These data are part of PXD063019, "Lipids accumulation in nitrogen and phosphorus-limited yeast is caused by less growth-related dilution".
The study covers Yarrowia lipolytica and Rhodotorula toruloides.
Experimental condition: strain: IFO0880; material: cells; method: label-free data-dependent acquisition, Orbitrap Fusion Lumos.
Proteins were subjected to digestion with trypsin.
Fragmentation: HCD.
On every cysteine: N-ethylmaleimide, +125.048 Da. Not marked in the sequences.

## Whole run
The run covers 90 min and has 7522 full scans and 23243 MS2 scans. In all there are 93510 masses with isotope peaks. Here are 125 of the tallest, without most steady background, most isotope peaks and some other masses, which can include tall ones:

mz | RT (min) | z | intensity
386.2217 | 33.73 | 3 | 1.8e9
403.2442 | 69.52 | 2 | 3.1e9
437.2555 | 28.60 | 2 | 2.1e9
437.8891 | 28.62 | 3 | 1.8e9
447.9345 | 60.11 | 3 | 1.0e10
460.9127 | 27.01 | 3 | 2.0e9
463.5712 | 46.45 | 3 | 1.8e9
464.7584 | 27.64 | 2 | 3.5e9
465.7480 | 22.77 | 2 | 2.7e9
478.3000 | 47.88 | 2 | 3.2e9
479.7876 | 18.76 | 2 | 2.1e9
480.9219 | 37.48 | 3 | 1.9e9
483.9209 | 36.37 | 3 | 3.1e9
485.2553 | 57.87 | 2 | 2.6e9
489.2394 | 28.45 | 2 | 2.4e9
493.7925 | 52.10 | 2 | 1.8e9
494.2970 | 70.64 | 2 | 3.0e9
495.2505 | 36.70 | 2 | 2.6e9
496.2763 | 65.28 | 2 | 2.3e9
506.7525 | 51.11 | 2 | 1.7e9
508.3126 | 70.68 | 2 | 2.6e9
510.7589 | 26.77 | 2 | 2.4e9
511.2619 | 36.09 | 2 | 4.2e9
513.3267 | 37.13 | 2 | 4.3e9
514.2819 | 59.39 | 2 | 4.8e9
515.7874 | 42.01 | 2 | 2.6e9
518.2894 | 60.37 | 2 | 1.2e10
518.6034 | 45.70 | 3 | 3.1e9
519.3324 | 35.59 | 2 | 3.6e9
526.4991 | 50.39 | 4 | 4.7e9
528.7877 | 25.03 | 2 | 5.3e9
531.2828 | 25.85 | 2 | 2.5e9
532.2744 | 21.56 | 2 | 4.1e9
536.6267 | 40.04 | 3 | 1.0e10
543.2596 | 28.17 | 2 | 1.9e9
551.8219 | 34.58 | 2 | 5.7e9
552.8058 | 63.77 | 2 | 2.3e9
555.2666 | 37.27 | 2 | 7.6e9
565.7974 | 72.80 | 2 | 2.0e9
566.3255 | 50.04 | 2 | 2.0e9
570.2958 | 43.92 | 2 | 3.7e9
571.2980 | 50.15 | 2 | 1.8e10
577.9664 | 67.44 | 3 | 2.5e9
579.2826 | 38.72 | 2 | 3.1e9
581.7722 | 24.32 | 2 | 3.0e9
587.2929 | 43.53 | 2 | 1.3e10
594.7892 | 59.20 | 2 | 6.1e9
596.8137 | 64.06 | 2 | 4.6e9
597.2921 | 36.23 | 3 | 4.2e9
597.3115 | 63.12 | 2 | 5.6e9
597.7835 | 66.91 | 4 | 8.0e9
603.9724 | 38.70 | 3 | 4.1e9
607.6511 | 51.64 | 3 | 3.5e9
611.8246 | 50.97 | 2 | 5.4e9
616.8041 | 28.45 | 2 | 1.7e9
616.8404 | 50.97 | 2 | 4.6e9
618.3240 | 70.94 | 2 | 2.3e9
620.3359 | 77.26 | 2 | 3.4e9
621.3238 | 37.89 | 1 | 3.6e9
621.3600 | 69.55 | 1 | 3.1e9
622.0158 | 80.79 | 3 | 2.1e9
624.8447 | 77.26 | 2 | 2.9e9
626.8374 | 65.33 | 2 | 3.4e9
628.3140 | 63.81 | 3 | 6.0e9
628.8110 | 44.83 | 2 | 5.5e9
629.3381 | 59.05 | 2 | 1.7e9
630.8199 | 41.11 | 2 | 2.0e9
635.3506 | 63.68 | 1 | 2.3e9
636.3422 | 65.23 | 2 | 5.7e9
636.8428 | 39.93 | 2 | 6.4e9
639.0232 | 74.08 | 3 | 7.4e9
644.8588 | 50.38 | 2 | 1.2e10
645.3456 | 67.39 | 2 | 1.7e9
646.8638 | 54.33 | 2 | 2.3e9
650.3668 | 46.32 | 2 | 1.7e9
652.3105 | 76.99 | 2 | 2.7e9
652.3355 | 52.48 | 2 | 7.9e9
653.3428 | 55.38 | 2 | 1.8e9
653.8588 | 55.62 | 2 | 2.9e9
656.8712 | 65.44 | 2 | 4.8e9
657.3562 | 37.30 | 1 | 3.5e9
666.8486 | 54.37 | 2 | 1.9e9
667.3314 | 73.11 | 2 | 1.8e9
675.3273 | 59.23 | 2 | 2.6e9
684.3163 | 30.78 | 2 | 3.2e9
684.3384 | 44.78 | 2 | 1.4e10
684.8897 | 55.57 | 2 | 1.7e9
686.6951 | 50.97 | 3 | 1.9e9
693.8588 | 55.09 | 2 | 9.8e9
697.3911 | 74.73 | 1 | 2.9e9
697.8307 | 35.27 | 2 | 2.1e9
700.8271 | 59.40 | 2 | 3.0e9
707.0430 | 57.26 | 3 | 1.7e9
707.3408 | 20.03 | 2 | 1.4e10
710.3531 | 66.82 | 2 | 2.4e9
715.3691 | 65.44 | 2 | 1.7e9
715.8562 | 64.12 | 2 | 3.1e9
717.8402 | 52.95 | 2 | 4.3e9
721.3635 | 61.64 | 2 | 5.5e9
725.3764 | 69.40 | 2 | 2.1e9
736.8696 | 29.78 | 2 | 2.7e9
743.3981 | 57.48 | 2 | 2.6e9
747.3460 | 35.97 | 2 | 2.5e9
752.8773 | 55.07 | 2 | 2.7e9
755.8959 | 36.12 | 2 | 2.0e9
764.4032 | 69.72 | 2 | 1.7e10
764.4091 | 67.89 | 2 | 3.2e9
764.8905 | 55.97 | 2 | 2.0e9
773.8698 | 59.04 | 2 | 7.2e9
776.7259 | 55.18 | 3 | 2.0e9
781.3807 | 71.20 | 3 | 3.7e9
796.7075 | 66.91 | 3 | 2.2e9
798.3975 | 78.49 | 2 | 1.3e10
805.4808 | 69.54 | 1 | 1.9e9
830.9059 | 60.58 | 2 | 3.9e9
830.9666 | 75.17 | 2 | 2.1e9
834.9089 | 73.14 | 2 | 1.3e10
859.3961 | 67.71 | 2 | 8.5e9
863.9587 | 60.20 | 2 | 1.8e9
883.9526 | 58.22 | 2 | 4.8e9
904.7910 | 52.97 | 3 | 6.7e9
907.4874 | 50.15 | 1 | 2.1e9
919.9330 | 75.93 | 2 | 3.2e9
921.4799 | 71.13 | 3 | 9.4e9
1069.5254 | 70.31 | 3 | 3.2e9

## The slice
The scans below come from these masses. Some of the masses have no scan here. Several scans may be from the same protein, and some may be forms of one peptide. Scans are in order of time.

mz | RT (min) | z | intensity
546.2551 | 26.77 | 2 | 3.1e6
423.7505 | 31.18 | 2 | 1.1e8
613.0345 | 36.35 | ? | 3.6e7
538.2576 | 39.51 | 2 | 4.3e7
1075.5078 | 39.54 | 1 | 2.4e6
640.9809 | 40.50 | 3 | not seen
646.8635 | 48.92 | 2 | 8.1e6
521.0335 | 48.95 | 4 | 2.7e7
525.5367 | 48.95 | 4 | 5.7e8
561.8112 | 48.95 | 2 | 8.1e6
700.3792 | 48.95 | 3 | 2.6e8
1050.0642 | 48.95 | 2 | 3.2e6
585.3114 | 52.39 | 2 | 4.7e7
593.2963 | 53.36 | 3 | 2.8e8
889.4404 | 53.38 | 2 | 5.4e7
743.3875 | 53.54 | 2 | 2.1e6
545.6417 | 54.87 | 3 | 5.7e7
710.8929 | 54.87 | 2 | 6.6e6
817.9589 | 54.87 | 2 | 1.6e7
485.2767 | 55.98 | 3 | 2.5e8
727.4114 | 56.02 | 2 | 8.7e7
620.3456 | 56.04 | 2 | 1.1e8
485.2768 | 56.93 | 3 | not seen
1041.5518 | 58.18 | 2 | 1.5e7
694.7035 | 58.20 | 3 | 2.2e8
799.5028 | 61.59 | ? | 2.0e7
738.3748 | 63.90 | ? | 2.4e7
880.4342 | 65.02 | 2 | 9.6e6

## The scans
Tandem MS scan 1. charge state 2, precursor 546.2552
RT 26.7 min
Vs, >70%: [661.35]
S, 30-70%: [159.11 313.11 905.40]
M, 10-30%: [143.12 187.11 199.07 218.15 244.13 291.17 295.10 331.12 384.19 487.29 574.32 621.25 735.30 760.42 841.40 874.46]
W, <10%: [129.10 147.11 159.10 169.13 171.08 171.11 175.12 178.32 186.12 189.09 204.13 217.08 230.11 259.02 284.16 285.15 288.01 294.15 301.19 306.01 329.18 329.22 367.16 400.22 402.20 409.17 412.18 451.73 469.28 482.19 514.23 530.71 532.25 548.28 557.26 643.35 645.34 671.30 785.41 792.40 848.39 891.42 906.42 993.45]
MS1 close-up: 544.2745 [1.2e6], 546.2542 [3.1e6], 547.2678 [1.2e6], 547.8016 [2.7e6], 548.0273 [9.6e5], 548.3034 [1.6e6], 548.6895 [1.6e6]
Putative peptide: SVGINPDDM(ox)K
ID confidence: firm
From: Aspartate--tRNA ligase, cytoplasmic (AAT19DRAFT_14258, A0A2T0AB94)
Peak labels: 147.11 -> y1, 294.15 -> y2, 409.17 -> y3, 621.25 -> y5, 735.30 -> y6, 905.40 -> y8, 187.11 -> b2, 244.13 -> b3, 129.10 -> y1-H2O, 557.26 -> y5-CH4SO, 671.30 -> y6-CH4SO, 841.40 -> y8-CH4SO, 159.11 -> a2, 285.15 -> GIN internal

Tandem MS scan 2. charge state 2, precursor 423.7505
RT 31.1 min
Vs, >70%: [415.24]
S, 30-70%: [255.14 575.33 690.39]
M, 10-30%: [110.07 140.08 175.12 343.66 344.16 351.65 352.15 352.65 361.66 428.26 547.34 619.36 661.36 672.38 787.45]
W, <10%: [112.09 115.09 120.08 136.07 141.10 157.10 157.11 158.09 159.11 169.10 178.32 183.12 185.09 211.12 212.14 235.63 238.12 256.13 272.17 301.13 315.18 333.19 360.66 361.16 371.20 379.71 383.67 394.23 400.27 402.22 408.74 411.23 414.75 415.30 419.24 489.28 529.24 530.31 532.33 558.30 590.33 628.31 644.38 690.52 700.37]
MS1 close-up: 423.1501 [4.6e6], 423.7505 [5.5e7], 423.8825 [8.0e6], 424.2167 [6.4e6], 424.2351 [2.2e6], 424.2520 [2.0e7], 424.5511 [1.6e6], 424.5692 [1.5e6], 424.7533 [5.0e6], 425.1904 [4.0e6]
Putative peptide: RASLFPR
ID confidence: firm
From: Aspartate--tRNA ligase, cytoplasmic (AAT19DRAFT_14258, A0A2T0AB94)
Peak labels: 175.12 -> y1, 272.17 -> y2, 419.24 -> y3, 532.33 -> y4, 619.36 -> y5, 690.39 -> y6, 315.18 -> b3, 428.26 -> b4, 575.33 -> b5, 672.38 -> b6, 157.11 -> y1-H2O, 158.09 -> y1-NH3, 255.14 -> y2-NH3, 402.22 -> y3-NH3, 211.12 -> b2-NH3, 411.23 -> b4-NH3, 558.30 -> b5-NH3, 400.27 -> a4, 547.34 -> a5, 414.75 -> parent-H2O++, 415.24 -> parent-NH3++, 112.09 -> Imm-R-NH3, 120.08 -> Imm-F

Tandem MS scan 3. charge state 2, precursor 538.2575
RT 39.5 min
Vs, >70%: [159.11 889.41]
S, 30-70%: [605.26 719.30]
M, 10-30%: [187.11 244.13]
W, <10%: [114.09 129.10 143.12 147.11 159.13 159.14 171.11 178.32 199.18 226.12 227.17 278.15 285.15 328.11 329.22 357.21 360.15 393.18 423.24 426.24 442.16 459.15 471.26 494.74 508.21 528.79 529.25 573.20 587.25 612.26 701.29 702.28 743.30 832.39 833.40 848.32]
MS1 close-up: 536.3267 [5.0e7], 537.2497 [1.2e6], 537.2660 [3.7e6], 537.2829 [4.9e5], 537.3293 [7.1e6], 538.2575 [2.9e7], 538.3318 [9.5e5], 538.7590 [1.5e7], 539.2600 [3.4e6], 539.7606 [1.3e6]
Relative to scan 1, the neutral mass is about 16.00 Da lighter. Recurring here: scan 1's b2, b3 and y1. Moved by the same mass: that scan's y2 to 278.15, y3 to 393.18, y5 to 605.26, y6 to 719.30, y8 to 889.41.
Putative peptide: SVGINPDDMK
ID confidence: firm
From: Aspartate--tRNA ligase, cytoplasmic (AAT19DRAFT_14258, A0A2T0AB94)
Peak labels: 147.11 -> y1, 278.15 -> y2, 393.18 -> y3, 508.21 -> y4, 605.26 -> y5, 719.30 -> y6, 360.15 -> y6++, 832.39 -> y7, 889.41 -> y8, 494.74 -> y9++, 187.11 -> b2, 244.13 -> b3, 357.21 -> b4, 471.26 -> b5, 129.10 -> y1-H2O, 587.25 -> y5-H2O, 701.29 -> y6-H2O, 702.28 -> y6-NH3, 226.12 -> b3-H2O, 159.11 -> a2, 329.22 -> a4, 529.25 -> parent-H2O++, 143.12 -> GI-CO internal, 171.11 -> GI internal, 285.15 -> GIN internal, 328.11 -> PDD internal, 442.16 -> NPDD internal, 459.15 -> PDDM internal

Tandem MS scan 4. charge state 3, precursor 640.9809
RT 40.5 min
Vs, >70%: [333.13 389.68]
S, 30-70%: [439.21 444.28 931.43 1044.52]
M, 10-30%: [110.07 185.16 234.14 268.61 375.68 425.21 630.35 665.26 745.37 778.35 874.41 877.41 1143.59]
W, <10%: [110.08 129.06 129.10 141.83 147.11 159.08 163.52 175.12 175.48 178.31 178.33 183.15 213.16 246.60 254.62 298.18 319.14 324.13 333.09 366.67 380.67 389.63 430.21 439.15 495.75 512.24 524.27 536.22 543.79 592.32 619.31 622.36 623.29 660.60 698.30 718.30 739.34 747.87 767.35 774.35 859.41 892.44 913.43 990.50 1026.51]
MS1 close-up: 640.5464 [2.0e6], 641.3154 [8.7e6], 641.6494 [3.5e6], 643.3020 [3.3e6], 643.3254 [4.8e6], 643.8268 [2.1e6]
Putative peptide: HSSSHEIVLGEN(deam)GEPLSK
ID confidence: firm
From: Aspartate--tRNA ligase, cytoplasmic (AAT19DRAFT_14258, A0A2T0AB94)
Peak labels: 147.11 -> y1, 234.14 -> y2, 444.28 -> y4, 630.35 -> y6, 745.37 -> y7, 874.41 -> y8, 931.43 -> y9, 1044.52 -> y10, 1143.59 -> y11, 892.44 -> y17++, 536.22 -> b5, 268.61 -> b5++, 665.26 -> b6, 333.13 -> b6++, 778.35 -> b7, 389.68 -> b7++, 877.41 -> b8, 439.21 -> b8++, 990.50 -> b9, 495.75 -> b9++, 524.27 -> b10++, 739.34 -> b14++, 129.10 -> y1-H2O, 1026.51 -> y10-H2O, 324.13 -> b6-H2O++, 380.67 -> b7-H2O++, 859.41 -> b8-H2O, 430.21 -> b8-H2O++, 185.16 -> IV-CO internal, 213.16 -> IV internal, 298.18 -> PLS internal, 110.07 -> Imm-H

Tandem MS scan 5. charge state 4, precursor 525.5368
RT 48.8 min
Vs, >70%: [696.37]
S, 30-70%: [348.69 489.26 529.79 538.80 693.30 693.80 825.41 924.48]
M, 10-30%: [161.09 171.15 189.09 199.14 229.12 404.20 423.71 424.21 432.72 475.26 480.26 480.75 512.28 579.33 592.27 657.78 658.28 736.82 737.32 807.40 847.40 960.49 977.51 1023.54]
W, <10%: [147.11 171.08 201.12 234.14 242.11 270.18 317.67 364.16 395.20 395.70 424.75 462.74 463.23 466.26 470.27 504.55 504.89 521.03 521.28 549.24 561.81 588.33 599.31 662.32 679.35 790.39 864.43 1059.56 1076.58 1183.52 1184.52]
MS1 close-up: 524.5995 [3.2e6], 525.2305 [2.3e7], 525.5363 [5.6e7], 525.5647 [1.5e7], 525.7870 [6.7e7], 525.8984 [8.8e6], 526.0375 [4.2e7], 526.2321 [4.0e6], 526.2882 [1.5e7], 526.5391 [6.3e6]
Putative peptide: QQAHTLQGLVVVEPEHVSK
ID confidence: firm
From: Aspartate--tRNA ligase, cytoplasmic (AAT19DRAFT_14258, A0A2T0AB94)
Peak labels: 147.11 -> y1, 234.14 -> y2, 470.27 -> y4, 599.31 -> y5, 696.37 -> y6, 348.69 -> y6++, 825.41 -> y7, 924.48 -> y8, 462.74 -> y8++, 1023.54 -> y9, 512.28 -> y9++, 561.81 -> y10++, 679.35 -> b6, 404.20 -> b7++, 864.43 -> b8, 432.72 -> b8++, 977.51 -> b9, 489.26 -> b9++, 1076.58 -> b10, 538.80 -> b10++, 588.33 -> b11++, 549.24 -> b5-NH3, 662.32 -> b6-NH3, 395.20 -> b7-H2O++, 395.70 -> b7-NH3++, 847.40 -> b8-NH3, 423.71 -> b8-H2O++, 424.21 -> b8-NH3++, 960.49 -> b9-NH3, 480.26 -> b9-H2O++, 480.75 -> b9-NH3++, 1059.56 -> b10-NH3, 529.79 -> b10-H2O++, 579.33 -> b11-H2O++, 521.03 -> parent-H2O++++, 521.28 -> parent-NH3++++, 171.15 -> VV-CO internal, 199.14 -> VV internal, 201.12 -> VE-CO internal, 229.12 -> VE internal, 270.18 -> GLV internal, 364.16 -> PEH internal, 463.23 -> PEHV internal

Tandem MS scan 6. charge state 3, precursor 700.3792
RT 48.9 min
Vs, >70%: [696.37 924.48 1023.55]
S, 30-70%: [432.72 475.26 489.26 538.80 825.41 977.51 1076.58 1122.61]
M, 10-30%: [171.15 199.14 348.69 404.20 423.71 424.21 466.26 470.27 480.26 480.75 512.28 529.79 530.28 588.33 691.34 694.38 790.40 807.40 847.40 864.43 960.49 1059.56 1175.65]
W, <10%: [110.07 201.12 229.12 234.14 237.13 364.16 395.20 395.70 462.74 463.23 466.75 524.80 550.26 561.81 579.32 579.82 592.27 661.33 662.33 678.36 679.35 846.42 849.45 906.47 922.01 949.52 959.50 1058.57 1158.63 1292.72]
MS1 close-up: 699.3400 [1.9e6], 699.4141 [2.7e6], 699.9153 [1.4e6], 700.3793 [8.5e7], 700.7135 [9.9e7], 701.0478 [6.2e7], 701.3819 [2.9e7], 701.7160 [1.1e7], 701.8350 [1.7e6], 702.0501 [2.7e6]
Same neutral mass as scan 5, in a different charge state and at about the same time. The peaks in common include scan 5's y6, y6++, y7, y8, y8++, y9, y9++ and y10++.
Putative peptide: QQAHTLQGLVVVEPEHVSK
ID confidence: firm
From: Aspartate--tRNA ligase, cytoplasmic (AAT19DRAFT_14258, A0A2T0AB94)
Peak labels: 234.14 -> y2, 470.27 -> y4, 696.37 -> y6, 348.69 -> y6++, 825.41 -> y7, 924.48 -> y8, 462.74 -> y8++, 1023.55 -> y9, 512.28 -> y9++, 1122.61 -> y10, 561.81 -> y10++, 1292.72 -> y12, 922.01 -> y17++, 679.35 -> b6, 404.20 -> b7++, 864.43 -> b8, 432.72 -> b8++, 977.51 -> b9, 489.26 -> b9++, 1076.58 -> b10, 538.80 -> b10++, 1175.65 -> b11, 588.33 -> b11++, 678.36 -> y6-H2O, 906.47 -> y8-H2O, 661.33 -> b6-H2O, 662.33 -> b6-NH3, 395.20 -> b7-H2O++, 395.70 -> b7-NH3++, 846.42 -> b8-H2O, 847.40 -> b8-NH3, 423.71 -> b8-H2O++, 424.21 -> b8-NH3++, 959.50 -> b9-H2O, 960.49 -> b9-NH3, 480.26 -> b9-H2O++, 480.75 -> b9-NH3++, 1058.57 -> b10-H2O, 1059.56 -> b10-NH3, 529.79 -> b10-H2O++, 530.28 -> b10-NH3++, 1158.63 -> b11-NH3, 579.32 -> b11-H2O++, 579.82 -> b11-NH3++, 949.52 -> a9, 694.38 -> parent-H2O+++, 171.15 -> VV-CO internal, 199.14 -> VV internal, 201.12 -> VE-CO internal, 229.12 -> VE internal, 237.13 -> HV internal, 364.16 -> PEH internal, 463.23 -> PEHV internal, 550.26 -> PEHVS internal, 110.07 -> Imm-H

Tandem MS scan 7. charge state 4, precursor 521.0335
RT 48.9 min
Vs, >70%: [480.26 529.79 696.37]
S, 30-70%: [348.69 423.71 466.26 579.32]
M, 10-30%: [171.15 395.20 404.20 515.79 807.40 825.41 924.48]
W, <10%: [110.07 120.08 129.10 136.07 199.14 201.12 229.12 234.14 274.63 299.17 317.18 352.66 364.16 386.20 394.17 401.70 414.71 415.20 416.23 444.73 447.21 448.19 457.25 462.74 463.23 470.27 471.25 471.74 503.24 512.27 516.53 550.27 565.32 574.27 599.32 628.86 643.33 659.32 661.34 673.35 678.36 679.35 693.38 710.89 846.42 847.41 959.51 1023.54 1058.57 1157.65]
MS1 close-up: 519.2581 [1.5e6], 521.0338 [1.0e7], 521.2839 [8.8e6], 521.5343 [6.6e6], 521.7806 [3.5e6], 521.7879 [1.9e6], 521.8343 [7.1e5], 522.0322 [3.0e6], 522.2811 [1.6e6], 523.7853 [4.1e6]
Relative to scan 6, this peptide measures about 18.01 Da lighter. Shared peaks include that scan's y4, y6, y6++, y7, y8, y8++, y9 and y9++. Shifted by that mass, divided by the ion's charge: that scan's b6 to 661.34, b7++ to 395.20, b8 to 846.42, b8++ to 423.71, b9 to 959.51.
Putative peptide: QQAHT(-h2o)LQGLVVVEPEHVSK
ID confidence: good
From: Aspartate--tRNA ligase, cytoplasmic (AAT19DRAFT_14258, A0A2T0AB94)
Peak labels: 234.14 -> y2, 470.27 -> y4, 599.32 -> y5, 696.37 -> y6, 348.69 -> y6++, 825.41 -> y7, 924.48 -> y8, 462.74 -> y8++, 1023.54 -> y9, 512.27 -> y9++, 710.89 -> y13++, 274.63 -> b5++, 661.34 -> b6, 395.20 -> b7++, 846.42 -> b8, 423.71 -> b8++, 959.51 -> b9, 480.26 -> b9++, 1058.57 -> b10, 529.79 -> b10++, 1157.65 -> b11, 579.32 -> b11++, 628.86 -> b12++, 693.38 -> b13++, 129.10 -> y1-H2O, 678.36 -> y6-H2O, 679.35 -> y6-NH3, 807.40 -> y7-H2O, 404.20 -> y7-H2O++, 447.21 -> b4-H2O, 448.19 -> b4-NH3, 643.33 -> b6-H2O, 386.20 -> b7-H2O++, 414.71 -> b8-H2O++, 415.20 -> b8-NH3++, 471.25 -> b9-H2O++, 471.74 -> b9-NH3++, 516.53 -> parent-H2O++++, 171.15 -> VV-CO internal, 199.14 -> VV internal, 201.12 -> VE-CO internal, 229.12 -> VE internal, 299.17 -> LQG internal, 364.16 -> PEH internal, 463.23 -> PEHV internal, 550.27 -> PEHVS internal, 110.07 -> Imm-H

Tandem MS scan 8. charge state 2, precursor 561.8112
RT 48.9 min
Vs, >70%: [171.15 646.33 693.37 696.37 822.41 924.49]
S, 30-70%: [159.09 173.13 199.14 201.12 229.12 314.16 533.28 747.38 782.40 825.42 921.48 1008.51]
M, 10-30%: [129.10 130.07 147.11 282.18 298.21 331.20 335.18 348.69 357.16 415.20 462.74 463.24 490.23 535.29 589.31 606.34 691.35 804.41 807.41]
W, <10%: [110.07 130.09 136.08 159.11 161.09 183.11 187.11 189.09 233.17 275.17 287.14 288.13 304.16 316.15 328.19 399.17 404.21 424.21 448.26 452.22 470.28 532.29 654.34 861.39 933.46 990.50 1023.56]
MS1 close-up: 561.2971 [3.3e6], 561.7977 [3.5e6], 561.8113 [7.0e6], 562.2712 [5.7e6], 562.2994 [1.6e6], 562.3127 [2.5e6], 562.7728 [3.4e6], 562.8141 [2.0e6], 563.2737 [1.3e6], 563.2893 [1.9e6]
Relative to scan 6, the neutral mass is about 976.51 Da lighter. The two peak together, so the shorter may have broken off the longer in the ion source. Recurring here: scan 6's y4, y6, y6++, y7, y8, y8++ and y9. Moved by the same mass: that scan's b11 to 199.14 (b2 here).
Putative peptide: VVVEPEHVSK
ID confidence: firm
From: Aspartate--tRNA ligase, cytoplasmic (AAT19DRAFT_14258, A0A2T0AB94)
Peak labels: 147.11 -> y1, 470.28 -> y4, 696.37 -> y6, 348.69 -> y6++, 825.42 -> y7, 924.49 -> y8, 462.74 -> y8++, 1023.56 -> y9, 199.14 -> b2, 298.21 -> b3, 129.10 -> y1-H2O, 130.09 -> y1-NH3, 807.41 -> y7-H2O, 404.21 -> y7-H2O++, 171.15 -> a2, 328.19 -> VVE internal, 463.24 -> PEHV internal, 110.07 -> Imm-H

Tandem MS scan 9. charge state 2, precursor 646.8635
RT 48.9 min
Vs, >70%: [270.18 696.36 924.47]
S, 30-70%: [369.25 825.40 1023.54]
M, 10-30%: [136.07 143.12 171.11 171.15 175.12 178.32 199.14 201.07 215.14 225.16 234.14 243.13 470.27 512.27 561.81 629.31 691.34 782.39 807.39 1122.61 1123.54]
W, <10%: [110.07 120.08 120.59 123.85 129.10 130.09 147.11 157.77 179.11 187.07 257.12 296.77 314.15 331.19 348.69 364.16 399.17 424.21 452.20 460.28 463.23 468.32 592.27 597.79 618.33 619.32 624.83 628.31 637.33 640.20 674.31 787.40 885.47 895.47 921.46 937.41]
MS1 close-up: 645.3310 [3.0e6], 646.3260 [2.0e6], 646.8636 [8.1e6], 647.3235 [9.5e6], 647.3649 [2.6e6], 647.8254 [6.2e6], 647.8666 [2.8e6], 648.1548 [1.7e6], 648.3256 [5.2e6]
Compared with scan 8, the neutral mass is about 170.10 Da heavier. The two peak together, so the shorter may have broken off the longer in the ion source. The peaks in common include that scan's y1, y4, y6, y6++, y7, y8 and y9. Moved by the same mass: scan 8's b2 to 369.25 (b4 here).
Putative peptide: GLVVVEPEHVSK
ID confidence: firm
From: Aspartate--tRNA ligase, cytoplasmic (AAT19DRAFT_14258, A0A2T0AB94)
Peak labels: 147.11 -> y1, 234.14 -> y2, 470.27 -> y4, 696.36 -> y6, 348.69 -> y6++, 825.40 -> y7, 924.47 -> y8, 1023.54 -> y9, 512.27 -> y9++, 1122.61 -> y10, 561.81 -> y10++, 171.11 -> b2, 270.18 -> b3, 369.25 -> b4, 129.10 -> y1-H2O, 130.09 -> y1-NH3, 807.39 -> y7-H2O, 143.12 -> a2, 171.15 -> VV-CO internal, 199.14 -> VV internal, 364.16 -> PEH internal, 463.23 -> PEHV internal, 110.07 -> Imm-H

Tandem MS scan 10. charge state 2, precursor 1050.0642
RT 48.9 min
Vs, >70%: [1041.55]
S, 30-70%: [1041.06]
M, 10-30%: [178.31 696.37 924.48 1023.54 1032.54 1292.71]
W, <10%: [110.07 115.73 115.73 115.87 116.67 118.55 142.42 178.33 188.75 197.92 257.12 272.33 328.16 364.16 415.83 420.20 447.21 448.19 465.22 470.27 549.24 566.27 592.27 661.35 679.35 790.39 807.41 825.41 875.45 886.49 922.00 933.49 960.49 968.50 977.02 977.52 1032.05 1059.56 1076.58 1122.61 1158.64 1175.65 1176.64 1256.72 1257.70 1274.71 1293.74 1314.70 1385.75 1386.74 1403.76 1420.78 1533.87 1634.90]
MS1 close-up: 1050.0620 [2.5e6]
The same neutral mass as scan 6, at another charge and at about the same time. Shared peaks include scan 6's y4, y6, y7, y8, y9, y10, y12 and y17++.
Putative peptide: QQAHTLQGLVVVEPEHVSK
ID confidence: firm
From: Aspartate--tRNA ligase, cytoplasmic (AAT19DRAFT_14258, A0A2T0AB94)
Peak labels: 470.27 -> y4, 696.37 -> y6, 825.41 -> y7, 924.48 -> y8, 1023.54 -> y9, 1122.61 -> y10, 1292.71 -> y12, 1420.78 -> y13, 1533.87 -> y14, 1634.90 -> y15, 886.49 -> y16++, 922.00 -> y17++, 257.12 -> b2, 328.16 -> b3, 465.22 -> b4, 566.27 -> b5, 679.35 -> b6, 807.41 -> b7, 977.52 -> b9, 1076.58 -> b10, 1175.65 -> b11, 1274.71 -> b12, 1403.76 -> b13, 933.49 -> b17++, 977.02 -> b18++, 447.21 -> b4-H2O, 448.19 -> b4-NH3, 549.24 -> b5-NH3, 661.35 -> b6-H2O, 790.39 -> b7-NH3, 960.49 -> b9-NH3, 1059.56 -> b10-NH3, 1158.64 -> b11-NH3, 1256.72 -> b12-H2O, 1257.70 -> b12-NH3, 1385.75 -> b13-H2O, 1386.74 -> b13-NH3, 875.45 -> b16-NH3++, 968.50 -> b18-NH3++, 1041.06 -> parent-H2O++, 1041.55 -> parent-NH3++, 364.16 -> PEH internal, 110.07 -> Imm-H

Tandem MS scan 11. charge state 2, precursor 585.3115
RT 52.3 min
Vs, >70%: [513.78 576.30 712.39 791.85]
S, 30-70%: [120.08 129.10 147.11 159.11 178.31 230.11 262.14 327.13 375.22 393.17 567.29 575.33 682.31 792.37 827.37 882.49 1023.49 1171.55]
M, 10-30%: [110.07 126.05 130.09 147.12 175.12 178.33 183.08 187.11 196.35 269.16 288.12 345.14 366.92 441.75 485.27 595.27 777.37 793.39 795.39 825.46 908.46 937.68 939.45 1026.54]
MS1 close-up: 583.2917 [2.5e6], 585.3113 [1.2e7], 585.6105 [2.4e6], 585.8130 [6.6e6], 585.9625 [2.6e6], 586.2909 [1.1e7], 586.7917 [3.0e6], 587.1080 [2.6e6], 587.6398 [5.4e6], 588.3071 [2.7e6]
Putative peptide: (ac)-TGSGLHSILDK
ID confidence: firm
From: Aspartate--tRNA ligase, cytoplasmic (AAT19DRAFT_14258, A0A2T0AB94)
Peak labels: 147.11 -> y1, 262.14 -> y2, 375.22 -> y3, 575.33 -> y5, 712.39 -> y6, 825.46 -> y7, 882.49 -> y8, 441.75 -> y8++, 485.27 -> y9++, 1026.54 -> y10, 513.78 -> y10++, 288.12 -> b3, 345.14 -> b4, 595.27 -> b6, 682.31 -> b7, 795.39 -> b8, 908.46 -> b9, 1023.49 -> b10, 129.10 -> y1-H2O, 130.09 -> y1-NH3, 183.08 -> b2-H2O, 327.13 -> b4-H2O, 777.37 -> b8-H2O, 576.30 -> parent-H2O++, 110.07 -> Imm-H

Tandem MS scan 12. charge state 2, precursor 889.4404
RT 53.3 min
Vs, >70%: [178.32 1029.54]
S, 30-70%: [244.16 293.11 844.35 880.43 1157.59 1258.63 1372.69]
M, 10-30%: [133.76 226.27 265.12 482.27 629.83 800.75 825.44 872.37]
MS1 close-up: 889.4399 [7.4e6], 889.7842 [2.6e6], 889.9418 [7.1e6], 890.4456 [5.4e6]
Putative peptide: EYLNTQGFTEIHTPK
ID confidence: firm
From: Aspartate--tRNA ligase, cytoplasmic (AAT19DRAFT_14258, A0A2T0AB94)
Peak labels: 244.16 -> y2, 482.27 -> y4, 825.44 -> y7, 1029.54 -> y9, 1157.59 -> y10, 1258.63 -> y11, 629.83 -> y11++, 1372.69 -> y12, 293.11 -> b2, 265.12 -> a2, 880.43 -> parent-H2O++

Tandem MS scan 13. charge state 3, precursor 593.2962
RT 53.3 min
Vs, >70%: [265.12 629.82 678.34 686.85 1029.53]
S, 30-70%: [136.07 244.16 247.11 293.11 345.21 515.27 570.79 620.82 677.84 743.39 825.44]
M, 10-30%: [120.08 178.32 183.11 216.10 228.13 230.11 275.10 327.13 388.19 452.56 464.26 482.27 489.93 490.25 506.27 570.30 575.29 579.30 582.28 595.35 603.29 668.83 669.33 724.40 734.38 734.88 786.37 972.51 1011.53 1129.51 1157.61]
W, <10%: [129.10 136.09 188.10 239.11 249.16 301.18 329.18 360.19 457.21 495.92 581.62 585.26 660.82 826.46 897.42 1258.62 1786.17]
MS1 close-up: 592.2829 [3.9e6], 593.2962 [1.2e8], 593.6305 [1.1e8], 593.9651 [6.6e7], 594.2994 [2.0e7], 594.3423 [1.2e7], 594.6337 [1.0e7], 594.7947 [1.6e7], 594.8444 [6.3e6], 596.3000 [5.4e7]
The same neutral mass as scan 12, in a different charge state and at about the same time. The peaks in common include scan 12's b2, y2, y4, y7, y9 and y11++.
Putative peptide: EYLNTQGFTEIHTPK
ID confidence: firm
From: Aspartate--tRNA ligase, cytoplasmic (AAT19DRAFT_14258, A0A2T0AB94)
Peak labels: 244.16 -> y2, 345.21 -> y3, 482.27 -> y4, 595.35 -> y5, 724.40 -> y6, 825.44 -> y7, 972.51 -> y8, 1029.53 -> y9, 515.27 -> y9++, 579.30 -> y10++, 629.82 -> y11++, 686.85 -> y12++, 743.39 -> y13++, 293.11 -> b2, 129.10 -> y1-H2O, 464.26 -> y4-H2O, 1011.53 -> y9-H2O, 506.27 -> y9-H2O++, 570.30 -> y10-H2O++, 570.79 -> y10-NH3++, 620.82 -> y11-H2O++, 677.84 -> y12-H2O++, 678.34 -> y12-NH3++, 734.38 -> y13-H2O++, 734.88 -> y13-NH3++, 275.10 -> b2-H2O, 388.19 -> b3-H2O, 265.12 -> a2, 188.10 -> NT-CO internal, 216.10 -> NT internal, 228.13 -> LN internal, 230.11 -> TQ internal, 329.18 -> LNT internal, 120.08 -> Imm-F, 136.07 -> Imm-Y

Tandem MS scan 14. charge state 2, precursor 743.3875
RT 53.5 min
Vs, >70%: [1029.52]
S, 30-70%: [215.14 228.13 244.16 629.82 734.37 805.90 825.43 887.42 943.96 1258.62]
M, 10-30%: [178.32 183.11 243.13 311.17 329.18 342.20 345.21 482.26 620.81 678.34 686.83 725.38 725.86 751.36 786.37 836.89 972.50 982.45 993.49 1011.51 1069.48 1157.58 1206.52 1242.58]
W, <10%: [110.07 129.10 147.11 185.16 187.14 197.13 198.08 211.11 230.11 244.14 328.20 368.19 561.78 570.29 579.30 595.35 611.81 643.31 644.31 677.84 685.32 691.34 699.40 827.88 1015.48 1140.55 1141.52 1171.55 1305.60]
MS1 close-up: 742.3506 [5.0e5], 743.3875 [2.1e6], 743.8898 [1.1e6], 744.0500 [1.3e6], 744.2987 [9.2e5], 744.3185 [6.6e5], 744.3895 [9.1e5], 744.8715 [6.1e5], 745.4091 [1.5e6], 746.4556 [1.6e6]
Relative to scan 12, this peptide measures about 292.11 Da lighter. Recurring here: that scan's y2, y4, y7, y9, y10, y11 and y11++.
Putative peptide: LNTQGFTEIHTPK
ID confidence: firm
From: Aspartate--tRNA ligase, cytoplasmic (AAT19DRAFT_14258, A0A2T0AB94)
Peak labels: 147.11 -> y1, 244.16 -> y2, 345.21 -> y3, 482.26 -> y4, 595.35 -> y5, 825.43 -> y7, 972.50 -> y8, 1029.52 -> y9, 1157.58 -> y10, 579.30 -> y10++, 1258.62 -> y11, 629.82 -> y11++, 686.83 -> y12++, 228.13 -> b2, 329.18 -> b3, 1242.58 -> b11, 129.10 -> y1-H2O, 1011.51 -> y9-H2O, 1140.55 -> y10-NH3, 570.29 -> y10-H2O++, 620.81 -> y11-H2O++, 677.84 -> y12-H2O++, 211.11 -> b2-NH3, 311.17 -> b3-H2O, 643.31 -> b6-H2O, 734.37 -> parent-H2O++, 215.14 -> EI-CO internal, 230.11 -> TQ internal, 243.13 -> EI internal, 110.07 -> Imm-H, 678.34 -> y12-H2O++ isotope

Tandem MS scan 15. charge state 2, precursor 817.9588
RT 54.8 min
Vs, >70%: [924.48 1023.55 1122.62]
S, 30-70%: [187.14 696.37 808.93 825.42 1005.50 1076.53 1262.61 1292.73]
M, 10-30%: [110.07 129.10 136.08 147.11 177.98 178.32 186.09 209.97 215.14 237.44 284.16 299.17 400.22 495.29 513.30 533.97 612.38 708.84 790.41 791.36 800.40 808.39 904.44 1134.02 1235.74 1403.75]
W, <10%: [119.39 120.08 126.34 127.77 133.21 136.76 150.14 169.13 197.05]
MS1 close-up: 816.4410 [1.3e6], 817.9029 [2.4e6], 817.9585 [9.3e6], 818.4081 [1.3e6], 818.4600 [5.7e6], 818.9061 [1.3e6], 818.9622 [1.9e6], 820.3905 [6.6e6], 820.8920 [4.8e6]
Against scan 9, this peptide measures about 342.19 Da heavier. Recurring here: scan 9's y1, y6, y7, y8, y9 and y10. Moved by the same mass: that scan's b2 to 513.30 (b5 here), b3 to 612.38 (b6 here).
Putative peptide: TLQGLVVVEPEHVSK
ID confidence: firm
From: Aspartate--tRNA ligase, cytoplasmic (AAT19DRAFT_14258, A0A2T0AB94)
Peak labels: 147.11 -> y1, 696.37 -> y6, 825.42 -> y7, 924.48 -> y8, 1023.55 -> y9, 1122.62 -> y10, 1292.73 -> y12, 215.14 -> b2, 400.22 -> b4, 513.30 -> b5, 612.38 -> b6, 129.10 -> y1-H2O, 808.39 -> y7-NH3, 1403.75 -> y13-NH3, 495.29 -> b5-H2O, 187.14 -> a2, 186.09 -> QG internal, 299.17 -> LQG internal, 110.07 -> Imm-H

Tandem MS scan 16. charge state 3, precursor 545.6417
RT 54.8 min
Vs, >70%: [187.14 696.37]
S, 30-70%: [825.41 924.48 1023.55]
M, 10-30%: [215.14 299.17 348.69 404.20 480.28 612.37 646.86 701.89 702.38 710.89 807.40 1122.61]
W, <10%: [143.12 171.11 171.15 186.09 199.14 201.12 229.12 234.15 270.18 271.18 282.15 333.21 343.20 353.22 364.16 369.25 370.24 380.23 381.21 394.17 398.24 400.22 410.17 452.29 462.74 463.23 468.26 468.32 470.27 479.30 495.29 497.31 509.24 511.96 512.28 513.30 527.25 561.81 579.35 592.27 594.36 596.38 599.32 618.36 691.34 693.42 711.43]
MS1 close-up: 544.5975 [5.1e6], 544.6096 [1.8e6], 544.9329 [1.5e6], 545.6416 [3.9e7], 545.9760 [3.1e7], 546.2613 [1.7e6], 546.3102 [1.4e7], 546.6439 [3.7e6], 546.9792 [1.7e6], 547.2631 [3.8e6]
Same neutral mass as scan 15, at another charge and at about the same time. The peaks in common include that scan's b4, b5, b6, y6, y7, y8, y9 and y10.
Putative peptide: TLQGLVVVEPEHVSK
ID confidence: firm
From: Aspartate--tRNA ligase, cytoplasmic (AAT19DRAFT_14258, A0A2T0AB94)
Peak labels: 234.15 -> y2, 333.21 -> y3, 470.27 -> y4, 599.32 -> y5, 696.37 -> y6, 348.69 -> y6++, 825.41 -> y7, 924.48 -> y8, 462.74 -> y8++, 1023.55 -> y9, 512.28 -> y9++, 1122.61 -> y10, 561.81 -> y10++, 618.36 -> y11++, 646.86 -> y12++, 710.89 -> y13++, 511.96 -> y14+++, 215.14 -> b2, 343.20 -> b3, 400.22 -> b4, 513.30 -> b5, 612.37 -> b6, 807.40 -> y7-H2O, 404.20 -> y7-H2O++, 701.89 -> y13-H2O++, 702.38 -> y13-NH3++, 495.29 -> b5-H2O, 594.36 -> b6-H2O, 187.14 -> a2, 143.12 -> GL-CO internal, 171.11 -> GL internal, 171.15 -> VV-CO internal, 186.09 -> QG internal, 199.14 -> VV internal, 201.12 -> VE-CO internal, 229.12 -> VE internal, 270.18 -> GLV internal, 299.17 -> LQG internal, 364.16 -> PEH internal, 369.25 -> GLVV internal, 398.24 -> QGLV internal, 463.23 -> PEHV internal

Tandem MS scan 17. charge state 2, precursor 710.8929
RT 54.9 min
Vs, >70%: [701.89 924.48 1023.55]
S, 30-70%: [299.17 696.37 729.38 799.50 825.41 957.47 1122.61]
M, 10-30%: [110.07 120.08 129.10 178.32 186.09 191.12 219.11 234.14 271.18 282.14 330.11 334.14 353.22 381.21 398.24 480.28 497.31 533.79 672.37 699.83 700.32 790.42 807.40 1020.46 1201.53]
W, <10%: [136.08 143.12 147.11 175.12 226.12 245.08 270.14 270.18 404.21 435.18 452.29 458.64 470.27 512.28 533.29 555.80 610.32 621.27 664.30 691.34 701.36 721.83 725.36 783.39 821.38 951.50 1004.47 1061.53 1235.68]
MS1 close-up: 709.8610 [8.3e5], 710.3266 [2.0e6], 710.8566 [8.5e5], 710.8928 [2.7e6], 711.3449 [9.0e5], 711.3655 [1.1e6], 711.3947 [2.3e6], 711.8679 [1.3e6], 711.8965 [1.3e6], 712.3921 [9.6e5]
Compared with scan 9, the neutral mass is about 128.06 Da heavier. Recurring here: scan 9's y1, y2, y4, y6, y7, y8, y9 and y10. Moved by the same mass: scan 9's b2 to 299.17 (b3 here), b3 to 398.24 (b4 here), b4 to 497.31 (b5 here).
Putative peptide: QGLVVVEPEHVSK
ID confidence: firm
From: Aspartate--tRNA ligase, cytoplasmic (AAT19DRAFT_14258, A0A2T0AB94)
Peak labels: 147.11 -> y1, 234.14 -> y2, 470.27 -> y4, 696.37 -> y6, 825.41 -> y7, 924.48 -> y8, 1023.55 -> y9, 1122.61 -> y10, 186.09 -> b2, 299.17 -> b3, 398.24 -> b4, 497.31 -> b5, 129.10 -> y1-H2O, 807.40 -> y7-H2O, 282.14 -> b3-NH3, 381.21 -> b4-NH3, 480.28 -> b5-NH3, 271.18 -> a3, 701.89 -> parent-H2O++, 270.18 -> GLV internal, 110.07 -> Imm-H

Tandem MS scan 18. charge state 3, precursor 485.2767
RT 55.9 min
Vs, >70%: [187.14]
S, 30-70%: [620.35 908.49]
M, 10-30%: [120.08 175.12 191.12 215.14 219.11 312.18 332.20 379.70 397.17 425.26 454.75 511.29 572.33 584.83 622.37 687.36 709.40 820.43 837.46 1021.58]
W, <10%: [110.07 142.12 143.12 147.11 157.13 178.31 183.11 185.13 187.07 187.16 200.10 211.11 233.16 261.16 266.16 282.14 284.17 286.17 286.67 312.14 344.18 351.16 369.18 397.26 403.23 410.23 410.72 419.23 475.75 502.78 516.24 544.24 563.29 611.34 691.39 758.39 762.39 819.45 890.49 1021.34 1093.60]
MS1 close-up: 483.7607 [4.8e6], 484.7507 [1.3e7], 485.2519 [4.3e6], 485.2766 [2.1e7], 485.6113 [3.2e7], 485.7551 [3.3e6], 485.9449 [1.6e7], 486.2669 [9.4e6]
Putative peptide: TIAFLAQSPQLHK
ID confidence: firm
From: Aspartate--tRNA ligase, cytoplasmic (AAT19DRAFT_14258, A0A2T0AB94)
Peak labels: 147.11 -> y1, 284.17 -> y2, 397.26 -> y3, 622.37 -> y5, 709.40 -> y6, 837.46 -> y7, 419.23 -> y7++, 908.49 -> y8, 454.75 -> y8++, 1021.58 -> y9, 511.29 -> y9++, 584.83 -> y10++, 620.35 -> y11++, 215.14 -> b2, 286.17 -> b3, 266.16 -> y2-H2O, 691.39 -> y6-H2O, 819.45 -> y7-H2O, 820.43 -> y7-NH3, 410.23 -> y7-H2O++, 410.72 -> y7-NH3++, 890.49 -> y8-H2O, 502.78 -> y9-NH3++, 611.34 -> y11-H2O++, 187.14 -> a2, 157.13 -> IA-CO internal, 185.13 -> IA internal, 191.12 -> AF-CO internal, 200.10 -> AQ internal, 219.11 -> AF internal, 233.16 -> FL-CO internal, 261.16 -> FL internal, 332.20 -> IAF internal, 403.23 -> AFLA internal, 110.07 -> Imm-H, 120.08 -> Imm-F

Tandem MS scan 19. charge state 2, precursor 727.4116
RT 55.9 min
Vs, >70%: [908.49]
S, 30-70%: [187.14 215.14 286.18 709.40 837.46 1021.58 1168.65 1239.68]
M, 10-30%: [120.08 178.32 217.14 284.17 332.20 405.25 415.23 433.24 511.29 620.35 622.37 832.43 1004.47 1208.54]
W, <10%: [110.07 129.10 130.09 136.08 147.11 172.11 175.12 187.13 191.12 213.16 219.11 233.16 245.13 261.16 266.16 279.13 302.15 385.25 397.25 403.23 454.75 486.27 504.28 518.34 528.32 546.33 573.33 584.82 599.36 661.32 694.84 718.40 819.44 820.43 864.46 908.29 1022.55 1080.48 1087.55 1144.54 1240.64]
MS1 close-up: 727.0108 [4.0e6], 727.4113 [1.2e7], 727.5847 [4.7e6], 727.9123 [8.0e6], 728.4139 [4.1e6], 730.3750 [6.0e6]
The same neutral mass as scan 18, in a different charge state and at about the same time. The peaks in common include that scan's y6, y7, y8, y8++, y9, y9++, y10++ and y11++.
Putative peptide: TIAFLAQSPQLHK
ID confidence: firm
From: Aspartate--tRNA ligase, cytoplasmic (AAT19DRAFT_14258, A0A2T0AB94)
Peak labels: 147.11 -> y1, 284.17 -> y2, 397.25 -> y3, 622.37 -> y5, 709.40 -> y6, 837.46 -> y7, 908.49 -> y8, 454.75 -> y8++, 1021.58 -> y9, 511.29 -> y9++, 1168.65 -> y10, 584.82 -> y10++, 1239.68 -> y11, 620.35 -> y11++, 215.14 -> b2, 286.18 -> b3, 433.24 -> b4, 546.33 -> b5, 129.10 -> y1-H2O, 130.09 -> y1-NH3, 266.16 -> y2-H2O, 819.44 -> y7-H2O, 820.43 -> y7-NH3, 415.23 -> b4-H2O, 528.32 -> b5-H2O, 599.36 -> b6-H2O, 187.14 -> a2, 405.25 -> a4, 518.34 -> a5, 718.40 -> parent-H2O++, 191.12 -> AF-CO internal, 219.11 -> AF internal, 233.16 -> FL-CO internal, 261.16 -> FL internal, 332.20 -> IAF internal, 403.23 -> AFLA internal, 110.07 -> Imm-H, 120.08 -> Imm-F

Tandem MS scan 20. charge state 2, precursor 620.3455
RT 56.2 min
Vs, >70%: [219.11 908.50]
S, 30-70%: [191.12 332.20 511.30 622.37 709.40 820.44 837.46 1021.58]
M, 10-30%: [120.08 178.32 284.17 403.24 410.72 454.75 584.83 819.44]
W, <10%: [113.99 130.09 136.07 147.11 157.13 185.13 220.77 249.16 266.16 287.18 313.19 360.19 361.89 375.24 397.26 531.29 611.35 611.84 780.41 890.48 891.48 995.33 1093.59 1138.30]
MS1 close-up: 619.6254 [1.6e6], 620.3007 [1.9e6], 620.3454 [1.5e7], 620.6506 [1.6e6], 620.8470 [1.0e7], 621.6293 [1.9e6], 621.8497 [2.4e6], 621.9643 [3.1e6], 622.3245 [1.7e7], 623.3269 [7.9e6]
Against scan 18, the neutral mass is about 214.13 Da lighter. The peaks in common include scan 18's y5, y6, y7, y8, y8++, y9, y9++ and y10++.
Putative peptide: AFLAQSPQLHK
ID confidence: firm
From: Aspartate--tRNA ligase, cytoplasmic (AAT19DRAFT_14258, A0A2T0AB94)
Peak labels: 147.11 -> y1, 284.17 -> y2, 397.26 -> y3, 622.37 -> y5, 709.40 -> y6, 837.46 -> y7, 908.50 -> y8, 454.75 -> y8++, 1021.58 -> y9, 511.30 -> y9++, 584.83 -> y10++, 219.11 -> b2, 332.20 -> b3, 403.24 -> b4, 531.29 -> b5, 1093.59 -> b10, 130.09 -> y1-NH3, 266.16 -> y2-H2O, 819.44 -> y7-H2O, 820.44 -> y7-NH3, 410.72 -> y7-NH3++, 891.48 -> y8-NH3, 191.12 -> a2, 611.35 -> parent-H2O++, 611.84 -> parent-NH3++, 157.13 -> LA-CO internal, 185.13 -> LA internal, 313.19 -> LAQ internal, 120.08 -> Imm-F

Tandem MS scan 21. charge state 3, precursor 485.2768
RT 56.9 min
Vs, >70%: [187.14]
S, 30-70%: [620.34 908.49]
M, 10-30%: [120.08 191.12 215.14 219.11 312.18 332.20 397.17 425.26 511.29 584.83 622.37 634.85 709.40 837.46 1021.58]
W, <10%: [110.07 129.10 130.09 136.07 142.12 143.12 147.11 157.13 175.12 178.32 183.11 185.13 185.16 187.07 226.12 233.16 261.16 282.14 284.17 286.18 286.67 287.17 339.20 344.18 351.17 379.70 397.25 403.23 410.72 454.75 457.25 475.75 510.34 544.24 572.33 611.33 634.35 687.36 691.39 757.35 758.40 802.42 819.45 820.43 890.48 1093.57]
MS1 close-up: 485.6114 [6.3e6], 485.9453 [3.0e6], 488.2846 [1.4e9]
The same neutral mass as scan 19, in a different charge state. The peaks in common include that scan's y6, y7, y8, y8++, y9, y9++, y10++ and y11++.
Putative peptide: TIAFLAQSPQLHK
ID confidence: firm
From: Aspartate--tRNA ligase, cytoplasmic (AAT19DRAFT_14258, A0A2T0AB94)
Peak labels: 147.11 -> y1, 284.17 -> y2, 397.25 -> y3, 622.37 -> y5, 709.40 -> y6, 837.46 -> y7, 908.49 -> y8, 454.75 -> y8++, 1021.58 -> y9, 511.29 -> y9++, 584.83 -> y10++, 620.34 -> y11++, 215.14 -> b2, 286.18 -> b3, 129.10 -> y1-H2O, 130.09 -> y1-NH3, 691.39 -> y6-H2O, 819.45 -> y7-H2O, 820.43 -> y7-NH3, 410.72 -> y7-NH3++, 890.48 -> y8-H2O, 611.33 -> y11-H2O++, 187.14 -> a2, 157.13 -> IA-CO internal, 185.13 -> IA internal, 191.12 -> AF-CO internal, 219.11 -> AF internal, 226.12 -> PQ internal, 233.16 -> FL-CO internal, 261.16 -> FL internal, 332.20 -> IAF internal, 339.20 -> PQL internal, 403.23 -> AFLA internal, 110.07 -> Imm-H, 120.08 -> Imm-F

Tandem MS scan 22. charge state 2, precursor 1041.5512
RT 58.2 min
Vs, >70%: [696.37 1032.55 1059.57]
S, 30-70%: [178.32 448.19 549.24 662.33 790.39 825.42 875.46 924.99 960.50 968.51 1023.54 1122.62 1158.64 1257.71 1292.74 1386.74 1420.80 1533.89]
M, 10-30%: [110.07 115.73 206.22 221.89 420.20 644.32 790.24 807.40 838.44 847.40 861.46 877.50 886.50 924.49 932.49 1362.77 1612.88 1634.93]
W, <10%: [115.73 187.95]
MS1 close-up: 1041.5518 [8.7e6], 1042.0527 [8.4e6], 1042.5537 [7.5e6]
Compared with scan 10, this peptide measures about 17.03 Da lighter. Recurring here: scan 10's y8, y9, y10, y12, y13, y14, y15 and y16++. Shifted by that mass: scan 10's b4 to 448.19, b5 to 549.24, b6 to 662.33, b7 to 790.39, b9 to 960.50.
Putative peptide: (pyro)-QQAHTLQGLVVVEPEHVSK
ID confidence: firm
From: Aspartate--tRNA ligase, cytoplasmic (AAT19DRAFT_14258, A0A2T0AB94)
Peak labels: 696.37 -> y6, 825.42 -> y7, 924.49 -> y8, 1023.54 -> y9, 1122.62 -> y10, 1292.74 -> y12, 1420.80 -> y13, 1533.89 -> y14, 1634.93 -> y15, 886.50 -> y16++, 448.19 -> b4, 549.24 -> b5, 662.33 -> b6, 790.39 -> b7, 847.40 -> b8, 960.50 -> b9, 1059.57 -> b10, 1158.64 -> b11, 1257.71 -> b12, 1386.74 -> b13, 875.46 -> b16++, 924.99 -> b17++, 968.51 -> b18++, 807.40 -> y7-H2O, 877.50 -> y16-H2O++, 644.32 -> b6-H2O, 1032.55 -> parent-H2O++, 110.07 -> Imm-H

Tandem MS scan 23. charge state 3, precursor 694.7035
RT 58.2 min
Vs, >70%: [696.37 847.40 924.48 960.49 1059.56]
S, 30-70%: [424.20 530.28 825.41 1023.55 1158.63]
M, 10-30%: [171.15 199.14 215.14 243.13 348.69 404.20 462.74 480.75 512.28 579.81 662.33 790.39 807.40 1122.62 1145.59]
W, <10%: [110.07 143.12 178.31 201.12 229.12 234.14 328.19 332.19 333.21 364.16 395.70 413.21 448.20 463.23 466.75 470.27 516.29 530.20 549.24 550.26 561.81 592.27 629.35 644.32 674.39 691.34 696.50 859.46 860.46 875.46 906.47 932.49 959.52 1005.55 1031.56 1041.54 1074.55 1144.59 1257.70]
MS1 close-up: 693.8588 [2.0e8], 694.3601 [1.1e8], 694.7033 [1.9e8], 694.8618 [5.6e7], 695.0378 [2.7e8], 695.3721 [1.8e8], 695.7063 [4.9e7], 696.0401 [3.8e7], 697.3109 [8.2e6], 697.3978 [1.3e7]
The same neutral mass as scan 22, in a different charge state and at about the same time. Recurring here: scan 22's b11, b12, b16++, y6, y7, y8, y9 and y10.
Putative peptide: (pyro)-QQAHTLQGLVVVEPEHVSK
ID confidence: firm
From: Aspartate--tRNA ligase, cytoplasmic (AAT19DRAFT_14258, A0A2T0AB94)
Peak labels: 234.14 -> y2, 333.21 -> y3, 470.27 -> y4, 696.37 -> y6, 348.69 -> y6++, 825.41 -> y7, 413.21 -> y7++, 924.48 -> y8, 462.74 -> y8++, 1023.55 -> y9, 512.28 -> y9++, 1122.62 -> y10, 561.81 -> y10++, 448.20 -> b4, 549.24 -> b5, 662.33 -> b6, 790.39 -> b7, 395.70 -> b7++, 847.40 -> b8, 424.20 -> b8++, 960.49 -> b9, 480.75 -> b9++, 1059.56 -> b10, 530.28 -> b10++, 1158.63 -> b11, 579.81 -> b11++, 1257.70 -> b12, 629.35 -> b12++, 875.46 -> b16++, 807.40 -> y7-H2O, 404.20 -> y7-H2O++, 906.47 -> y8-H2O, 1005.55 -> y9-H2O, 644.32 -> b6-H2O, 1041.54 -> b10-H2O, 932.49 -> a9, 1031.56 -> a10, 171.15 -> VV-CO internal, 199.14 -> VV internal, 201.12 -> VE-CO internal, 215.14 -> TL internal, 229.12 -> VE internal, 328.19 -> VVE internal, 364.16 -> PEH internal, 463.23 -> PEHV internal, 550.26 -> PEHVS internal, 110.07 -> Imm-H

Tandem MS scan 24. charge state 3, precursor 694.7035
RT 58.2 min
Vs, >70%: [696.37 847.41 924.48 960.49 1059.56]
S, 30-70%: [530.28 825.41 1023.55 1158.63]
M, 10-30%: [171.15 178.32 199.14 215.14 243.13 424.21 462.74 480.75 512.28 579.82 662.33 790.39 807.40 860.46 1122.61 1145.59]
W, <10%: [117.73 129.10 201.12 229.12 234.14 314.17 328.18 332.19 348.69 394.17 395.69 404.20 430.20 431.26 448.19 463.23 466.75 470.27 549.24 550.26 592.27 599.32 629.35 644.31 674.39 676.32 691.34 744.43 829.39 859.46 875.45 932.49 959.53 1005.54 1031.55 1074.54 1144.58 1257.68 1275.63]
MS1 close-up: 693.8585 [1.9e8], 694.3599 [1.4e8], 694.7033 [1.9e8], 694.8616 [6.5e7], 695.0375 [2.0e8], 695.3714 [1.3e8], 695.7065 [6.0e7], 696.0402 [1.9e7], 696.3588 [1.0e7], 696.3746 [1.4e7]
Same precursor as scan 23 and at about the same time. Shared peaks include scan 23's y6, y6++, y7, y8, y8++, y9, y9++ and y10.
Putative peptide: (pyro)-QQAHTLQGLVVVEPEHVSK
ID confidence: firm
From: Aspartate--tRNA ligase, cytoplasmic (AAT19DRAFT_14258, A0A2T0AB94)
Peak labels: 234.14 -> y2, 470.27 -> y4, 599.32 -> y5, 696.37 -> y6, 348.69 -> y6++, 825.41 -> y7, 924.48 -> y8, 462.74 -> y8++, 1023.55 -> y9, 512.28 -> y9++, 1122.61 -> y10, 448.19 -> b4, 549.24 -> b5, 662.33 -> b6, 790.39 -> b7, 395.69 -> b7++, 847.41 -> b8, 424.21 -> b8++, 960.49 -> b9, 480.75 -> b9++, 1059.56 -> b10, 530.28 -> b10++, 1158.63 -> b11, 579.82 -> b11++, 629.35 -> b12++, 875.45 -> b16++, 129.10 -> y1-H2O, 807.40 -> y7-H2O, 404.20 -> y7-H2O++, 1005.54 -> y9-H2O, 644.31 -> b6-H2O, 829.39 -> b8-H2O, 932.49 -> a9, 171.15 -> VV-CO internal, 199.14 -> VV internal, 201.12 -> VE-CO internal, 215.14 -> TL internal, 229.12 -> VE internal, 463.23 -> PEHV internal, 550.26 -> PEHVS internal
Further peaks fit a co-eluting peptide: LEADVDALEVANK/2 at m/z 693.86, with 243.13 -> b2, 314.17 -> b3, 332.19 -> y3, 431.26 -> y4, 859.46 -> y8, 1144.58 -> y11

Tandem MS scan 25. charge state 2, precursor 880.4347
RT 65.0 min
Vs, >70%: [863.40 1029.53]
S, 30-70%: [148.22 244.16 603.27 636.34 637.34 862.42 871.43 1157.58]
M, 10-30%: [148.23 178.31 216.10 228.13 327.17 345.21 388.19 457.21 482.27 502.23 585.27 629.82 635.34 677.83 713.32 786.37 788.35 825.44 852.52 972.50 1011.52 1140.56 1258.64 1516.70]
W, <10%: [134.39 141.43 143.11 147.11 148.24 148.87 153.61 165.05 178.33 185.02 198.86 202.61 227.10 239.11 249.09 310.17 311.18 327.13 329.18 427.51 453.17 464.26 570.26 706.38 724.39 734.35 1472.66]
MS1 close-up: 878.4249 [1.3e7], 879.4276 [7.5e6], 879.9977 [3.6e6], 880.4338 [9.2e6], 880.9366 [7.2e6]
Compared with scan 12, this peptide measures about 18.01 Da lighter. Recurring here: scan 12's y2, y4, y7, y9, y10, y11 and y11++.
Putative peptide: (pyro)-EYLNTQGFTEIHTPK
ID confidence: fair
From: Aspartate--tRNA ligase, cytoplasmic (AAT19DRAFT_14258, A0A2T0AB94), if the peptide is right
Peak labels: 147.11 -> y1, 244.16 -> y2, 345.21 -> y3, 482.27 -> y4, 724.39 -> y6, 825.44 -> y7, 972.50 -> y8, 1029.53 -> y9, 1157.58 -> y10, 1258.64 -> y11, 629.82 -> y11++, 388.19 -> b3, 502.23 -> b4, 603.27 -> b5, 788.35 -> b7, 1516.70 -> b13, 464.26 -> y4-H2O, 706.38 -> y6-H2O, 1011.52 -> y9-H2O, 1140.56 -> y10-NH3, 677.83 -> y12-H2O++, 585.27 -> b5-H2O, 713.32 -> b6-H2O, 871.43 -> parent-H2O++, 216.10 -> NT internal, 228.13 -> LN internal, 239.11 -> HT internal, 329.18 -> LNT internal

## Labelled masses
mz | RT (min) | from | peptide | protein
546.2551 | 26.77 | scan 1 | SVGINPDDM(ox)K | Aspartate--tRNA ligase, cytoplasmic (A0A2T0AB94)
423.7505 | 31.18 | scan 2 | RASLFPR | Aspartate--tRNA ligase, cytoplasmic (A0A2T0AB94)
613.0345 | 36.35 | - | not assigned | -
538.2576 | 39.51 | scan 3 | SVGINPDDMK | Aspartate--tRNA ligase, cytoplasmic (A0A2T0AB94)
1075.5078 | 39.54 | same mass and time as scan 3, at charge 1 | SVGINPDDMK | Aspartate--tRNA ligase, cytoplasmic (A0A2T0AB94)
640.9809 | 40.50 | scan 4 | HSSSHEIVLGEN(deam)GEPLSK | Aspartate--tRNA ligase, cytoplasmic (A0A2T0AB94)
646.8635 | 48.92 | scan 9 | GLVVVEPEHVSK | Aspartate--tRNA ligase, cytoplasmic (A0A2T0AB94)
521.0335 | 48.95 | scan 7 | QQAHT(-h2o)LQGLVVVEPEHVSK | Aspartate--tRNA ligase, cytoplasmic (A0A2T0AB94)
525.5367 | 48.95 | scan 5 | QQAHTLQGLVVVEPEHVSK | Aspartate--tRNA ligase, cytoplasmic (A0A2T0AB94)
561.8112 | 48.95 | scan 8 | VVVEPEHVSK | Aspartate--tRNA ligase, cytoplasmic (A0A2T0AB94)
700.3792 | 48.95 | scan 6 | QQAHTLQGLVVVEPEHVSK | Aspartate--tRNA ligase, cytoplasmic (A0A2T0AB94)
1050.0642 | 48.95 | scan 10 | QQAHTLQGLVVVEPEHVSK | Aspartate--tRNA ligase, cytoplasmic (A0A2T0AB94)
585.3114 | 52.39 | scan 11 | (ac)-TGSGLHSILDK | Aspartate--tRNA ligase, cytoplasmic (A0A2T0AB94)
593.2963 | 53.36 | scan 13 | EYLNTQGFTEIHTPK | Aspartate--tRNA ligase, cytoplasmic (A0A2T0AB94)
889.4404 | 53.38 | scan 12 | EYLNTQGFTEIHTPK | Aspartate--tRNA ligase, cytoplasmic (A0A2T0AB94)
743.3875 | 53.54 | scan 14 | LNTQGFTEIHTPK | Aspartate--tRNA ligase, cytoplasmic (A0A2T0AB94)
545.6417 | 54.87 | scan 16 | TLQGLVVVEPEHVSK | Aspartate--tRNA ligase, cytoplasmic (A0A2T0AB94)
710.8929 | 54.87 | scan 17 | QGLVVVEPEHVSK | Aspartate--tRNA ligase, cytoplasmic (A0A2T0AB94)
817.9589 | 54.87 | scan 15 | TLQGLVVVEPEHVSK | Aspartate--tRNA ligase, cytoplasmic (A0A2T0AB94)
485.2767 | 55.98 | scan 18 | TIAFLAQSPQLHK | Aspartate--tRNA ligase, cytoplasmic (A0A2T0AB94)
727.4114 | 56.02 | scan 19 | TIAFLAQSPQLHK | Aspartate--tRNA ligase, cytoplasmic (A0A2T0AB94)
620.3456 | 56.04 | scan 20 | AFLAQSPQLHK | Aspartate--tRNA ligase, cytoplasmic (A0A2T0AB94)
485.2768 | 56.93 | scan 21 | TIAFLAQSPQLHK | Aspartate--tRNA ligase, cytoplasmic (A0A2T0AB94)
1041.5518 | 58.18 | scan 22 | (pyro)-QQAHTLQGLVVVEPEHVSK | Aspartate--tRNA ligase, cytoplasmic (A0A2T0AB94)
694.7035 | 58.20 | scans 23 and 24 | (pyro)-QQAHTLQGLVVVEPEHVSK | Aspartate--tRNA ligase, cytoplasmic (A0A2T0AB94)
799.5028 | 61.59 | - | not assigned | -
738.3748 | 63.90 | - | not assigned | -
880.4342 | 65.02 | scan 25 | (pyro)-EYLNTQGFTEIHTPK (uncertain) | Aspartate--tRNA ligase, cytoplasmic (A0A2T0AB94), if the peptide is right

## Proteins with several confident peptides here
- Scans 1, 2, 3, 4, 5, 6, 7, 8, 9, 10, 11, 12, 13, 14, 15, 16, 17, 18, 19, 20, 21, 22, 23 and 24: 13 peptides of Aspartate--tRNA ligase, cytoplasmic (AAT19DRAFT_14258, A0A2T0AB94). These scans cover residues 41-51, 95-112, 212-230, 336-350, 370-382, 579-588 and 623-629 of its 636 residues. Scan 25 may belong here too.